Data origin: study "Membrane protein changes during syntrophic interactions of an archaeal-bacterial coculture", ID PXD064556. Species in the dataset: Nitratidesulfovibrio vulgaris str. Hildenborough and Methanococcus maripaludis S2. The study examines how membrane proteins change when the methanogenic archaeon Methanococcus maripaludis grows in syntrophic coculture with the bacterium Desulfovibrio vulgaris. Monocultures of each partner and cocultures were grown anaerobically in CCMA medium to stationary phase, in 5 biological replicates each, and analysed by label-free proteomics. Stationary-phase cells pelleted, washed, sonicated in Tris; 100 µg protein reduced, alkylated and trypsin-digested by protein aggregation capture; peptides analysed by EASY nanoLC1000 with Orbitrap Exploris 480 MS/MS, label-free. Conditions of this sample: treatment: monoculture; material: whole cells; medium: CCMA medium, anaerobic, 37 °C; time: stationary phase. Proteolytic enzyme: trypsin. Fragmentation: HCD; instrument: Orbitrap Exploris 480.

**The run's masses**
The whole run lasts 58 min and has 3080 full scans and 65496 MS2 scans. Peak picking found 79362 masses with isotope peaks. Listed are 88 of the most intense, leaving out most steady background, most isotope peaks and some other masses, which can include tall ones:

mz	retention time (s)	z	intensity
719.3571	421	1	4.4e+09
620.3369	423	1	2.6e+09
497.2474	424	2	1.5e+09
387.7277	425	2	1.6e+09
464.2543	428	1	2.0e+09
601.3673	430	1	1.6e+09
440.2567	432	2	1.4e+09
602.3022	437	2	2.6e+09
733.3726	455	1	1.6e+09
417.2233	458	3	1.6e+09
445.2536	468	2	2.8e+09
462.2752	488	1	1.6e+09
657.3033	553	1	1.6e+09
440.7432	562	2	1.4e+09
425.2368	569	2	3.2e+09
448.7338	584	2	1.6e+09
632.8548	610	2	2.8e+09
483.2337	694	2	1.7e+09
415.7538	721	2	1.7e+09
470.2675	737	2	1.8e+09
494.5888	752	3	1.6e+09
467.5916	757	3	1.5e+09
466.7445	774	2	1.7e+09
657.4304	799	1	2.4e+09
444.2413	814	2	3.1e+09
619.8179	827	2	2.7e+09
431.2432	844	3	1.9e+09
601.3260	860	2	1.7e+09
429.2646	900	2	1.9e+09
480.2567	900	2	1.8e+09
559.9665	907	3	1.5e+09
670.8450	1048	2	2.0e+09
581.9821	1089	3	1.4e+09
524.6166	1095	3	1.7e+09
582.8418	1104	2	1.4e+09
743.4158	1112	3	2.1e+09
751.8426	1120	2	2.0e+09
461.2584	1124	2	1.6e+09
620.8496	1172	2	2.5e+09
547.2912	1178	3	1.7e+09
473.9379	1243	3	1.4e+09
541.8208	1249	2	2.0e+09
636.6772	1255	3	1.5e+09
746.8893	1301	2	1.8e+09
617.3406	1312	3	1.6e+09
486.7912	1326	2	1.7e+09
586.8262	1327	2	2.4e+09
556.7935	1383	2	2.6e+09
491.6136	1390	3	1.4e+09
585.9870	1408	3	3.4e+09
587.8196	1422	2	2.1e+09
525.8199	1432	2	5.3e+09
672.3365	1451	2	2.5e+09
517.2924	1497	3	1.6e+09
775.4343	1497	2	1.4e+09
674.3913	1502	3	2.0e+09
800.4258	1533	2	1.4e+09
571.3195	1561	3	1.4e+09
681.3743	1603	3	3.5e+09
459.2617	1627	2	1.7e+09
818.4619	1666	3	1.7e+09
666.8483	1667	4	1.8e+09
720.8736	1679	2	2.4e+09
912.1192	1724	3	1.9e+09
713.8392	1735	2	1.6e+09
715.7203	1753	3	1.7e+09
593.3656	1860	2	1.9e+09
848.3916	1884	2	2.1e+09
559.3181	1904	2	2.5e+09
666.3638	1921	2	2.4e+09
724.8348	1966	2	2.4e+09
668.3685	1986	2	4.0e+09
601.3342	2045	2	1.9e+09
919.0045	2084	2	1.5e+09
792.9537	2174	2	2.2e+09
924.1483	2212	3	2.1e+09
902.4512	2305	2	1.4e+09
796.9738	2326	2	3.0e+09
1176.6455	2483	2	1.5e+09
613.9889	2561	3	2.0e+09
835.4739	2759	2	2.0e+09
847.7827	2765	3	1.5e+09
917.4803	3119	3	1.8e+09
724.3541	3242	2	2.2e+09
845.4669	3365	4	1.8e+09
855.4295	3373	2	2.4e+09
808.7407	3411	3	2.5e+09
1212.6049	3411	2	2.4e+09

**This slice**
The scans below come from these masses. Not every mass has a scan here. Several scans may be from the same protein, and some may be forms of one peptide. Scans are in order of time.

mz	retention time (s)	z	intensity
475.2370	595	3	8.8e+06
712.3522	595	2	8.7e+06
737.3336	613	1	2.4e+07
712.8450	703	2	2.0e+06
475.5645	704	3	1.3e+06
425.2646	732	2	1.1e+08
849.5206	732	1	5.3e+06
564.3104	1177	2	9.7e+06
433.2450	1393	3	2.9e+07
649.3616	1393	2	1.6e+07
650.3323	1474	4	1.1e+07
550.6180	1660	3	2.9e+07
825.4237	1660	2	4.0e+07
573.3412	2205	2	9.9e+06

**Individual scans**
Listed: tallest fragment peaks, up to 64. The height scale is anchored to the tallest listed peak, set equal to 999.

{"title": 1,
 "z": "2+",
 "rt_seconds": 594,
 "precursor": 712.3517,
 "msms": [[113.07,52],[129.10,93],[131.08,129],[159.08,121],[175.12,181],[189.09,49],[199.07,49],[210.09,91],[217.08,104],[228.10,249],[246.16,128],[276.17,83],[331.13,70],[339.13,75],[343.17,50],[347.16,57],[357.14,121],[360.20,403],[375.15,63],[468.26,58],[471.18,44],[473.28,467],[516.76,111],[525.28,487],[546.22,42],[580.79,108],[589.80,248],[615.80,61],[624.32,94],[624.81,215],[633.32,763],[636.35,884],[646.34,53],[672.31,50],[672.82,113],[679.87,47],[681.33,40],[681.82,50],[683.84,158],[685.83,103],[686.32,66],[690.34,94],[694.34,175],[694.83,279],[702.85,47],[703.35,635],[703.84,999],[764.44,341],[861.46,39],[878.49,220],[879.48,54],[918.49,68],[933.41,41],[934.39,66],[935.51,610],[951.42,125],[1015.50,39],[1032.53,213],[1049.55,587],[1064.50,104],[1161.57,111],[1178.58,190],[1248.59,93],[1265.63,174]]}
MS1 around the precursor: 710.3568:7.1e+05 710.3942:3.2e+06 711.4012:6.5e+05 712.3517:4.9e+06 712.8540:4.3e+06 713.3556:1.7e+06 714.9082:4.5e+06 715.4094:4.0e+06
Peak annotations: y(1) +R at 175.12; y(2) +A at 246.16; y(3) +N at 360.20; y(4) +I at 473.28; y(5) +Y at 636.35; y(6) +K at 764.44; y(7) +N at 878.49; y(8) +G at 935.51; y(8) 2+ at 468.26; y(9) +N at 1049.55; y(9) 2+ at 525.28; y(10) +E at 1178.58; y(10) 2+ at 589.80; y(11) +S at 1265.63; y(11) 2+ at 633.32; y(12) 2+ +T at 683.84; b(2) +GT at 159.08; b(4) +SE at 375.15; b(6) +NG at 546.22; b(9) +NKY at 951.42; b(10) +I at 1064.50; y(3)-NH3 at 343.17; y(7)-NH3 at 861.46; y(9)-NH3 at 1032.53; y(9)-NH3 2+ at 516.76; y(10)-NH3 at 1161.57; y(10)-H2O 2+ at 580.79; y(11)-NH3 at 1248.59; y(11)-NH3 2+ at 624.81; b(3)-H2O at 228.10; b(4)-H2O at 357.14; b(5)-H2O at 471.18; b(9)-H2O at 933.41; b(9)-NH3 at 934.39; a(2) at 131.08; a(4) at 347.16; p-H2O 2+ at 703.35; p-NH3 2+ at 703.84; TS internal at 189.09; SE-H2O internal at 199.07; SE internal at 217.08; SEN internal at 331.13
Assignment: GTSENGNKYINAR
Estimated confidence: very strong, 99%
Other contenders: -

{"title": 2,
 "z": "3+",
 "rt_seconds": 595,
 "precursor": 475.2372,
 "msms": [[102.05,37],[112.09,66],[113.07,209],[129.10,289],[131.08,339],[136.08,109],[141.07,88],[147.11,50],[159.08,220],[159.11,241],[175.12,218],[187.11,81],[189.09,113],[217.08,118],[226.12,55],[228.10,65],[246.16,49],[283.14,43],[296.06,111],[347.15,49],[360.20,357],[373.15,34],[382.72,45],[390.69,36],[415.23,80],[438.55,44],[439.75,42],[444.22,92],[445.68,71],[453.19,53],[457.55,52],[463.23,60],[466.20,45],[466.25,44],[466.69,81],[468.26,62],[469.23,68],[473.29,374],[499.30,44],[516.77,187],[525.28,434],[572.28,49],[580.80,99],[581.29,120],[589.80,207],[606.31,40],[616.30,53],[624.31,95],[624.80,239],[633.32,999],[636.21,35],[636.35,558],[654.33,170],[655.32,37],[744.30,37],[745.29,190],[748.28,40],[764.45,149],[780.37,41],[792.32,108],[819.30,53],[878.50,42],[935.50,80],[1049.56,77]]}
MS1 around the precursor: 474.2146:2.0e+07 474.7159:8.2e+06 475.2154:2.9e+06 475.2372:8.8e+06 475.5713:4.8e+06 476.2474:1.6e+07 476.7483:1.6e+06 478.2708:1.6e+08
The same neutral mass as scan 1, in a different charge state and at about the same time. The peaks in common include scan 1's y(6), y(7), y(8), y(8) 2+, y(9), y(9) 2+, y(10) 2+ and y(11) 2+.
Peak annotations: y(1) +R at 175.12; y(2) +A at 246.16; y(3) +N at 360.20; y(4) +I at 473.29; y(5) +Y at 636.35; y(6) +K at 764.45; y(6) 2+ at 382.72; y(7) +N at 878.50; y(7) 2+ at 439.75; y(8) +G at 935.50; y(8) 2+ at 468.26; y(9) +N at 1049.56; y(9) 2+ at 525.28; y(10) 2+ +E at 589.80; y(11) 2+ +S at 633.32; b(2) +GT at 159.08; y(9)-NH3 2+ at 516.77; y(10)-H2O 2+ at 580.80; y(10)-NH3 2+ at 581.29; y(11)-H2O 2+ at 624.31; y(11)-NH3 2+ at 624.80; b(2)-H2O at 141.07; b(3)-H2O at 228.10; b(12)-H2O 2+ at 616.30; a(2) at 131.08; p-H2O 3+ at 469.23; TS internal at 189.09; SE internal at 217.08; GNKY internal at 463.23; imm. E at 102.05; imm. R-NH3 at 112.09; imm. Y at 136.08
Assignment: GTSENGNKYINAR
Estimated confidence: very strong, 99%
Other contenders: -

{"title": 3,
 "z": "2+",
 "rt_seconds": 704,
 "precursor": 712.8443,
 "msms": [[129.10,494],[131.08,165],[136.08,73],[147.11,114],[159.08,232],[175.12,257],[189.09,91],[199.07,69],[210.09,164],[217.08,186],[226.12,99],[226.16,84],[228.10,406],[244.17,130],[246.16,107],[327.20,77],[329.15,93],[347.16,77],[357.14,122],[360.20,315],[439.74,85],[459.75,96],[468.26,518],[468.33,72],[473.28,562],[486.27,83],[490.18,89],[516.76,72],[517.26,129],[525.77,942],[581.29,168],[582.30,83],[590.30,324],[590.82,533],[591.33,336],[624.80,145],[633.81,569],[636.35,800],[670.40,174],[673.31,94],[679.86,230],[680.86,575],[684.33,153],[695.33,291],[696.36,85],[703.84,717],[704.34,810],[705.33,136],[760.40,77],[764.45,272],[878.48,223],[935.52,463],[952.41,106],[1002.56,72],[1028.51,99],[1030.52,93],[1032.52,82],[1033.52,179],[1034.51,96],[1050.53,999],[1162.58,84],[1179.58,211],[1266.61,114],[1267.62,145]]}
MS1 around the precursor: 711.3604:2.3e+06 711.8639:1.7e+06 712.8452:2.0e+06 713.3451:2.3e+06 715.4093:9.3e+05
Relative to scan 2, the neutral mass is about 0.98 Da heavier. Recurring here: scan 2's y(2), y(3), y(4), y(5), y(6), y(7), y(7) 2+ and y(8) 2+. Shifted by that mass, divided by the ion's charge: that scan's y(9) to 1050.53, y(9) 2+ to 525.77, y(10) 2+ to 590.30, y(11) 2+ to 633.81.
Peak annotations: y(1) +R at 175.12; y(2) +A at 246.16; y(3) +N at 360.20; y(4) +I at 473.28; y(5) +Y at 636.35; y(6) +K at 764.45; y(7) +N at 878.48; y(7) 2+ at 439.74; y(8) 2+ +G at 468.26; y(9) +N[Deamidated] at 1050.53; y(9) 2+ at 525.77; y(10) +E at 1179.58; y(10) 2+ at 590.30; y(11) +S at 1266.61; y(11) 2+ at 633.81; y(12) 2+ +T at 684.33; b(2) +GT at 159.08; b(5) +SEN[Deamidated] at 490.18; b(9) at 952.41; y(8)-NH3 2+ at 459.75; y(9)-NH3 2+ at 517.26; y(10)-H2O 2+ at 581.29; y(11)-H2O 2+ at 624.80; b(3)-H2O at 228.10; b(4)-H2O at 357.14; a(2) at 131.08; p-H2O 2+ at 703.84; TS internal at 189.09; SE-H2O internal at 199.07; SE internal at 217.08; imm. Y at 136.08; p-H2O 2+ isotope at 704.34; y(11) isotope at 1267.62
Assignment: GTSEN[Deamidated]GNKYINAR
Estimated confidence: very strong, 99%
Other contenders: -

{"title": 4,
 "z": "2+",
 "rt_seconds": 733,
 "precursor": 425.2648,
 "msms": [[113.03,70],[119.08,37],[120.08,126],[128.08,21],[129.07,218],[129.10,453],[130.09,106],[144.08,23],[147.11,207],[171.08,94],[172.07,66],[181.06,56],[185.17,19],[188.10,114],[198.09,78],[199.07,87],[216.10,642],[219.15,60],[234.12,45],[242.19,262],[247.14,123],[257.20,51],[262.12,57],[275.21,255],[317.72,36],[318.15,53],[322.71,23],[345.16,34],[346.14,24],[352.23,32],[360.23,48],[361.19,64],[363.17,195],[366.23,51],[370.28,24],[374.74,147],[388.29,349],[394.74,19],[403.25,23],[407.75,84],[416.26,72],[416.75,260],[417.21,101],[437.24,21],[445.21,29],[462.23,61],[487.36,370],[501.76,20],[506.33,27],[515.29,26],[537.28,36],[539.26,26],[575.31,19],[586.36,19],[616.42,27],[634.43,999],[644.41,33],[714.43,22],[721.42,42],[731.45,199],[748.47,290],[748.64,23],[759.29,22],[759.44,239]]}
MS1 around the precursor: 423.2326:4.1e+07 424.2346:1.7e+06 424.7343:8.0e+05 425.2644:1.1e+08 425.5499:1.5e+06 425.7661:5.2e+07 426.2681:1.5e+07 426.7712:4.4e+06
Peak annotations: y(1) +K at 147.11; y(2) +K at 275.21; y(3) +L at 388.29; y(4) +V at 487.36; y(5) +F at 634.43; y(5) 2+ at 317.72; y(6) +N at 748.47; y(6) 2+ at 374.74; b(2) +TN at 216.10; b(3) +F at 363.17; b(4) +V at 462.23; y(1)-H2O at 129.10; y(1)-NH3 at 130.09; y(2)-H2O at 257.20; y(3)-H2O at 370.28; y(6)-NH3 at 731.45; y(6)-NH3 2+ at 366.23; b(2)-H2O at 198.09; b(2)-NH3 at 199.07; b(3)-H2O at 345.16; b(3)-NH3 at 346.14; b(4)-NH3 at 445.21; a(2) at 188.10; p-H2O 2+ at 416.26; p-NH3 2+ at 416.75; FV-CO internal at 219.15; NF-CO internal at 234.12; LK internal at 242.19; FV internal at 247.14; NF internal at 262.12; FVL internal at 360.23; NFV internal at 361.19; imm. F at 120.08
Assignment: TNFVLKK
Estimated confidence: very strong, 99%
Other contenders: -

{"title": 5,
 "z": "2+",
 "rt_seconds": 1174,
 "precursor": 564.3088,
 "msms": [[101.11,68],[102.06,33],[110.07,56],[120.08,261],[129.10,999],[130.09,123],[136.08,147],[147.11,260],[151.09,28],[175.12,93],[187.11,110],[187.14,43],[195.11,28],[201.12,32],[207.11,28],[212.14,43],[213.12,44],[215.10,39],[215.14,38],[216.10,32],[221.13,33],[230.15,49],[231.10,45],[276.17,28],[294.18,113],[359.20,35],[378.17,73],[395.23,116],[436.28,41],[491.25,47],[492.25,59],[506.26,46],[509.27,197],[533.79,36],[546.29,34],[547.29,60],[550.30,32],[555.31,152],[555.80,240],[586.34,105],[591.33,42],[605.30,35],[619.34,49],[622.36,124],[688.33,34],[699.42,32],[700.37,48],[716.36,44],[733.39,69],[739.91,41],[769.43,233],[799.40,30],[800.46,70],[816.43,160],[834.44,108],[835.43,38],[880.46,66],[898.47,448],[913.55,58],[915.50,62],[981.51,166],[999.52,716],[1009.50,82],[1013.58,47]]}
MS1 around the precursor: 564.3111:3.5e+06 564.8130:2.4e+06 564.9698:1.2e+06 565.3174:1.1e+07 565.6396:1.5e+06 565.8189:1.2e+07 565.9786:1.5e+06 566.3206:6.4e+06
Peak annotations: y(1) +K at 147.11; y(2) +F at 294.18; y(3) +T at 395.23; y(4) +N at 509.27; y(5) +I at 622.36; y(6) +F at 769.43; y(7) +E at 898.47; y(8) +T at 999.52; b(2) +KT at 230.15; b(3) +E at 359.20; b(4) +F at 506.26; b(5) +I at 619.34; b(6) +N at 733.39; b(7) +T at 834.44; b(8) +F at 981.51; b(8) 2+ at 491.25; y(1)-H2O at 129.10; y(1)-NH3 at 130.09; y(2)-H2O at 276.17; y(4)-NH3 at 492.25; y(7)-H2O at 880.46; b(2)-H2O at 212.14; b(2)-NH3 at 213.12; b(6)-NH3 at 716.36; b(7)-H2O at 816.43; a(1) at 101.11; p-H2O 2+ at 555.31; p-NH3 2+ at 555.80; NT internal at 216.10; TE internal at 231.10; TEF internal at 378.17; imm. E at 102.06; imm. F at 120.08
Assignment: KTEFINTFK
Estimated confidence: very strong, 99%
Other contenders: -

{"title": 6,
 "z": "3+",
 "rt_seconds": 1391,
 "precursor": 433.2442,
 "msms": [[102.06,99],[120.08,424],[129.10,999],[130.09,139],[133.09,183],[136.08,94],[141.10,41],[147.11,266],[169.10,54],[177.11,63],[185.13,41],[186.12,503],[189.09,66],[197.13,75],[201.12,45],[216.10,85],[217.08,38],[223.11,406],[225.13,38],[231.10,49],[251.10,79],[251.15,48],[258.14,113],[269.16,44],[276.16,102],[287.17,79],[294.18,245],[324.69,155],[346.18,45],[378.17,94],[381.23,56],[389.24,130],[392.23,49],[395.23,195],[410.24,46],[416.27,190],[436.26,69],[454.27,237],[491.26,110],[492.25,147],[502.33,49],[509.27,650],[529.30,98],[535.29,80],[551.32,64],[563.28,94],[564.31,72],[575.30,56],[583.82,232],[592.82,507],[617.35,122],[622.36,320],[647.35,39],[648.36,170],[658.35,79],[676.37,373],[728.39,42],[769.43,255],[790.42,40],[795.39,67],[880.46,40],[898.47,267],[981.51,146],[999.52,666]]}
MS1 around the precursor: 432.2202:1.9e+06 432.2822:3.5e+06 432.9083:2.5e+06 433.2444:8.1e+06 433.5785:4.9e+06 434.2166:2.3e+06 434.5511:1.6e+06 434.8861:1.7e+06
Compared with scan 5, the neutral mass is about 170.11 Da heavier. Recurring here: scan 5's y(1), y(2), y(3), y(4), y(5), y(6), y(7) and y(8). Moved by the same mass: that scan's b(3) to 529.30 (b(5) here), b(4) to 676.37 (b(6) here).
Peak annotations: y(1) +K at 147.11; y(2) +F at 294.18; y(3) +T at 395.23; y(4) +N at 509.27; y(5) +I at 622.36; y(6) +F at 769.43; y(7) +E at 898.47; y(8) +T at 999.52; y(9) 2+ +K at 564.31; y(10) 2+ +G at 592.82; b(5) at 529.30; b(6) +F at 676.37; y(1)-H2O at 129.10; y(1)-NH3 at 130.09; y(4)-H2O at 491.26; y(4)-NH3 at 492.25; y(7)-H2O at 880.46; y(8)-H2O at 981.51; y(10)-H2O 2+ at 583.82; b(3)-H2O 2+ at 141.10; b(6)-H2O at 658.35; GK internal at 186.12; NT internal at 216.10; TE internal at 231.10; GKT-H2O internal at 269.16; GKT internal at 287.17; TEF internal at 378.17; imm. E at 102.06; imm. F at 120.08
Assignment: IGKTEFINTFK
Estimated confidence: very strong, 99%
Other contenders: -

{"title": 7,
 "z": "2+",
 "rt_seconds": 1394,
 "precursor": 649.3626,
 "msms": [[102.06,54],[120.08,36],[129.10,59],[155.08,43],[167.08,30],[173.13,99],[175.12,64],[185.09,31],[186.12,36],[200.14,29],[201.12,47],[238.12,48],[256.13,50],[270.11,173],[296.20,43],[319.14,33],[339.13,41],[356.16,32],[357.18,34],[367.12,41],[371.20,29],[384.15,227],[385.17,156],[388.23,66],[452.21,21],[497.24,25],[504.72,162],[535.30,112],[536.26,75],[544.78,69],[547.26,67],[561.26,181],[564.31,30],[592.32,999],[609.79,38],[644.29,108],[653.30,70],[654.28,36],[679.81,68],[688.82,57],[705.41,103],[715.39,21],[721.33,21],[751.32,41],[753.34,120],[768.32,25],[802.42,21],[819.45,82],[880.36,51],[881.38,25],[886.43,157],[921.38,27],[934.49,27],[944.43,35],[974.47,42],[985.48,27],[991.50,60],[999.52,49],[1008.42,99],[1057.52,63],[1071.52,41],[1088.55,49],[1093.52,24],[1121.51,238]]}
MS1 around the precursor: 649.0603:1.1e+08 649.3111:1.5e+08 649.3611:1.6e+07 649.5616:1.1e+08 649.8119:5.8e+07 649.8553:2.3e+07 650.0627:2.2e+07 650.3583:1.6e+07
Peak annotations: y(8) at 999.52; y(9) 2+ +K at 564.31; y(1)-H2O at 129.10; imm. E at 102.06; imm. F at 120.08
Assignment: IGKTEFINTFK
Estimated confidence: weak, 60%
Other contenders: anything else [weak, 40%]
Probable second peptide in the scan: TVEM[Oxidation]HHEQLPSAEPGDNIGFNVR/4 at m/z 649.06, with y(1) at 175.12; b(2) at 201.12; y(3) at 388.23; y(4) at 535.30; y(5) at 592.32; y(6) at 705.41; b(6) at 751.32; y(7) at 819.45; b(7) at 880.36; y(9) at 991.50; b(8) at 1008.42; y(10) at 1088.55; b(9) at 1121.51

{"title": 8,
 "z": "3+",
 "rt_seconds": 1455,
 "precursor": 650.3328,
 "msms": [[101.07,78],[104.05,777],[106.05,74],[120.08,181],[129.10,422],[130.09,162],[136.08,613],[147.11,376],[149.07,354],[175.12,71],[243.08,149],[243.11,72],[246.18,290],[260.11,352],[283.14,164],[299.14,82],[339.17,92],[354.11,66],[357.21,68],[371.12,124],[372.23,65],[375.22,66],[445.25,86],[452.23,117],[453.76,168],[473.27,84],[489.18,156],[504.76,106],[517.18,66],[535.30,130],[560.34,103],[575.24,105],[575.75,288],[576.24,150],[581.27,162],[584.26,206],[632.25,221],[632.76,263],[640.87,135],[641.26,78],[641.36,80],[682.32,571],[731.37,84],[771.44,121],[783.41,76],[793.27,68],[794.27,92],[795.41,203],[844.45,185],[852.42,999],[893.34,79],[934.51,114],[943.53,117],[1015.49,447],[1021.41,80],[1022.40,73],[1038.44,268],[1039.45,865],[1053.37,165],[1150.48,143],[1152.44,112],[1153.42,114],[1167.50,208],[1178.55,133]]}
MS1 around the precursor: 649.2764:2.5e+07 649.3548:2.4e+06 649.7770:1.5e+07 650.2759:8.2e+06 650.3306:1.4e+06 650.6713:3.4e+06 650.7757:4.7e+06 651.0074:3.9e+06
Peak annotations: y(1) +R at 175.12; y(3) +NY at 452.23; y(4) +E at 581.27; y(5) +T at 682.32; y(6) +L at 795.41; y(7) +G at 852.42; y(8) +Y at 1015.49; y(9) +Y at 1178.55; b(8) at 934.51; b(3)-NH3 at 283.14; imm. F at 120.08; imm. Y at 136.08
Assignment: NGKKPVFYYGLTENYR
Estimated confidence: strong, 90%
Other contenders: -

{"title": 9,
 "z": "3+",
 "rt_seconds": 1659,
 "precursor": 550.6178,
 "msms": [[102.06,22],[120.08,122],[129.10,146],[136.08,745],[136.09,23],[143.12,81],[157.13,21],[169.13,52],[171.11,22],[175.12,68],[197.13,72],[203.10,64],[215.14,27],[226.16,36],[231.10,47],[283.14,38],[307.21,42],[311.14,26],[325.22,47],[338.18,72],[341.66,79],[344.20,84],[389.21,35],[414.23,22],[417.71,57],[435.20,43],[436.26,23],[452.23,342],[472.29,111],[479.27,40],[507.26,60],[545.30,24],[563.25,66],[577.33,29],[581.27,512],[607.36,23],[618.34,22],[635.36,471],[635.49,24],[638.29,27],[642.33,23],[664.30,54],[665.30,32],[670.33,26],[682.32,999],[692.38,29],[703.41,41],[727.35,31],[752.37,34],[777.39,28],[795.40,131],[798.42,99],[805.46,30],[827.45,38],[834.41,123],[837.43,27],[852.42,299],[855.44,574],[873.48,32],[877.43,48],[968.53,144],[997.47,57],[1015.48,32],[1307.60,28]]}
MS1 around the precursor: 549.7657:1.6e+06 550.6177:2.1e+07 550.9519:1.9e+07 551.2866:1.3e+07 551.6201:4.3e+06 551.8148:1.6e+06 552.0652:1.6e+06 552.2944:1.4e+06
Relative to scan 8, this peptide measures about 299.15 Da lighter. The peaks in common include scan 8's y(1), y(3), y(4), y(5), y(6), y(7) and y(8). Moved by the same mass: that scan's b(8) to 635.36 (b(5) here).
Peak annotations: y(1) +R at 175.12; y(2) +Y at 338.18; y(3) +N at 452.23; y(4) +E at 581.27; y(5) +T at 682.32; y(5) 2+ at 341.66; y(6) +L at 795.40; y(7) +G at 852.42; y(8) +Y at 1015.48; b(2) +KP at 226.16; b(3) +V at 325.22; b(4) +F at 472.29; b(5) +Y at 635.36; b(6) +Y at 798.42; b(7) +G at 855.44; b(8) +L at 968.53; y(3)-NH3 at 435.20; y(4)-H2O at 563.25; y(5)-H2O at 664.30; y(5)-NH3 at 665.30; y(6)-H2O at 777.39; y(7)-H2O at 834.41; y(7)-H2O 2+ at 417.71; y(8)-H2O at 997.47; y(10)-H2O at 1307.60; y(12)-H2O 2+ at 752.37; b(3)-H2O at 307.21; b(7)-H2O at 837.43; a(5) at 607.36; a(7) at 827.45; GL-CO internal at 143.12; PV-CO internal at 169.13; GL internal at 171.11; PV internal at 197.13; TE-CO internal at 203.10; LT internal at 215.14; TE internal at 231.10; FY-CO internal at 283.14; FY internal at 311.14; PVF internal at 344.20; PVFY internal at 507.26; imm. E at 102.06; imm. F at 120.08; imm. Y at 136.08
Assignment: KPVFYYGLTENYR
Estimated confidence: very strong, 99%
Other contenders: -

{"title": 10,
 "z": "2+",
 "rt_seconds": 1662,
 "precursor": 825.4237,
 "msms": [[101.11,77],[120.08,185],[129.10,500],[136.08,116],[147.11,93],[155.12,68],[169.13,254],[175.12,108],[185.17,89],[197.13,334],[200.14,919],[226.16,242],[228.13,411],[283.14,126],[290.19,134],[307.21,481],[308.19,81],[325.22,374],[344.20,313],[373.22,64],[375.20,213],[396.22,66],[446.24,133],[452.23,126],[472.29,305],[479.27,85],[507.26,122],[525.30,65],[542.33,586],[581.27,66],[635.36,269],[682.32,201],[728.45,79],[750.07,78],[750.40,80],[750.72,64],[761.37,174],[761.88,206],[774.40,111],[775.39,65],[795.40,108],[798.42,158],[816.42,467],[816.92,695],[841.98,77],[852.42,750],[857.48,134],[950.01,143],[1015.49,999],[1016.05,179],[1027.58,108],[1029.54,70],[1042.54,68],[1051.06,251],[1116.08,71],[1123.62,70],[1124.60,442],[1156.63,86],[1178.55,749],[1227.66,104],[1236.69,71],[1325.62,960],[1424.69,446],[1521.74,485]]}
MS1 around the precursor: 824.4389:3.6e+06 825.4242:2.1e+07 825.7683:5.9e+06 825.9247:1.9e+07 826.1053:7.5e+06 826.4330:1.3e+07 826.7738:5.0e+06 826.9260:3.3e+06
The same neutral mass as scan 9, at another charge and at about the same time. Shared peaks include scan 9's b(6), y(1), y(3), y(4), y(5), y(6), y(7) and y(8).
Peak annotations: y(1) +R at 175.12; y(3) +NY at 452.23; y(4) +E at 581.27; y(5) +T at 682.32; y(6) +L at 795.40; y(7) +G at 852.42; y(8) +Y at 1015.49; y(9) +Y at 1178.55; y(10) +F at 1325.62; y(11) +V at 1424.69; y(12) +P at 1521.74; y(12) 2+ at 761.37; b(2) +KP at 226.16; b(3) +V at 325.22; b(4) +F at 472.29; b(5) +Y at 635.36; b(6) +Y at 798.42; b(3)-H2O at 307.21; b(3)-NH3 at 308.19; a(1) at 101.11; p-H2O 2+ at 816.42; p-NH3 2+ at 816.92; PV-CO internal at 169.13; PV internal at 197.13; PVF internal at 344.20; PVFY internal at 507.26; imm. F at 120.08; imm. Y at 136.08; y(12) 2+ isotope at 761.88
Assignment: KPVFYYGLTENYR
Estimated confidence: very strong, 99%
Other contenders: -
Probable second peptide in the scan: NIFAMSEAQKKAEGIESVPANLK/3 at m/z 825.77, with y(1) at 147.11; b(2) at 228.13; b(3) at 375.20; b(4) at 446.24; y(5) at 542.33; y(8) at 857.48; y(10) at 1027.58; y(11) at 1156.63; y(12) at 1227.66

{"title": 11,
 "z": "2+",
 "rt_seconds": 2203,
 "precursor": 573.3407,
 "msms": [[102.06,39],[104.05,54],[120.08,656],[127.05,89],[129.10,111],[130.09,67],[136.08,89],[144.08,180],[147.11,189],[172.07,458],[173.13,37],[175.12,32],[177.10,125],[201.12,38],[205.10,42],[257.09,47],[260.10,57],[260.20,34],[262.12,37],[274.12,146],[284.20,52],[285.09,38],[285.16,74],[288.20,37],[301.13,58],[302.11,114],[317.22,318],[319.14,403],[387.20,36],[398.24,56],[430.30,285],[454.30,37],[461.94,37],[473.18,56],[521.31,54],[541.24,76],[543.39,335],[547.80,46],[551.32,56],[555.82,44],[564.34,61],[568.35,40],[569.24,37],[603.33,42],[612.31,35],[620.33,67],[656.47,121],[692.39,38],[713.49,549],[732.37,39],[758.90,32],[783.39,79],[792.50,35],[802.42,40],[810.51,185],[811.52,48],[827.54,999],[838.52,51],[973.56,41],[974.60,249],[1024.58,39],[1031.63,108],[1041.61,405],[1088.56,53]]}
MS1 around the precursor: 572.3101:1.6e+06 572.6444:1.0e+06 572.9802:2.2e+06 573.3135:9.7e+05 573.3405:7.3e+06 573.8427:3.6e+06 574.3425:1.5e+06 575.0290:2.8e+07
Peak annotations: y(1) +K at 147.11; y(2) +I at 260.20; y(3) +G at 317.22; y(4) +L at 430.30; y(5) +L at 543.39; y(6) +L at 656.47; y(7) +G at 713.49; y(8) +N at 827.54; y(9) +F at 974.60; y(10) +G at 1031.63; b(2) +NG at 172.07; b(3) +F at 319.14; y(1)-H2O at 129.10; y(1)-NH3 at 130.09; y(8)-NH3 at 810.51; b(3)-H2O at 301.13; b(3)-NH3 at 302.11; b(5)-NH3 at 473.18; a(2) at 144.08; p-H2O 2+ at 564.34; GF-CO internal at 177.10; GF internal at 205.10; FN internal at 262.12; GLL internal at 284.20; NGL internal at 285.16; NGLL internal at 398.24; imm. F at 120.08
Assignment: NGFNGLLLGIK
Estimated confidence: very strong, 99%
Other contenders: -

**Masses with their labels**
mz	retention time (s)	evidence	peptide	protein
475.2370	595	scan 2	GTSENGNKYINAR	Conserved archaeal protein (Q6M0X7)
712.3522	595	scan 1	GTSENGNKYINAR	Conserved archaeal protein (Q6M0X7)
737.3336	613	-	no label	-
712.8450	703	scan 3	GTSEN[Deamidated]GNKYINAR	Conserved archaeal protein (Q6M0X7)
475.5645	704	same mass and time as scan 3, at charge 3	GTSEN[Deamidated]GNKYINAR	Conserved archaeal protein (Q6M0X7)
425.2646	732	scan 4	TNFVLKK	Conserved archaeal protein (Q6M0X7)
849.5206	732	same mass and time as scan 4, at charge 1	TNFVLKK	Conserved archaeal protein (Q6M0X7)
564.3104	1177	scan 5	KTEFINTFK	Conserved archaeal protein (Q6M0X7)
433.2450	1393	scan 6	IGKTEFINTFK	Conserved archaeal protein (Q6M0X7)
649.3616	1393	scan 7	IGKTEFINTFK (uncertain)	Conserved archaeal protein (Q6M0X7), if the peptide is right
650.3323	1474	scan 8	NGKKPVFYYGLTENYR	Conserved archaeal protein (Q6M0X7)
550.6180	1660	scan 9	KPVFYYGLTENYR	Conserved archaeal protein (Q6M0X7)
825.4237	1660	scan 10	KPVFYYGLTENYR	Conserved archaeal protein (Q6M0X7)
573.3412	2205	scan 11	NGFNGLLLGIK	Conserved archaeal protein (Q6M0X7)

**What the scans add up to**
- Scans 1, 2, 3, 4, 5, 6, 8, 9, 10 and 11: 7 peptides of Conserved archaeal protein (MMP0141, Q6M0X7). These scans cover residues 43-78 and 98-119 of its 290 residues. Scan 7 may belong here too.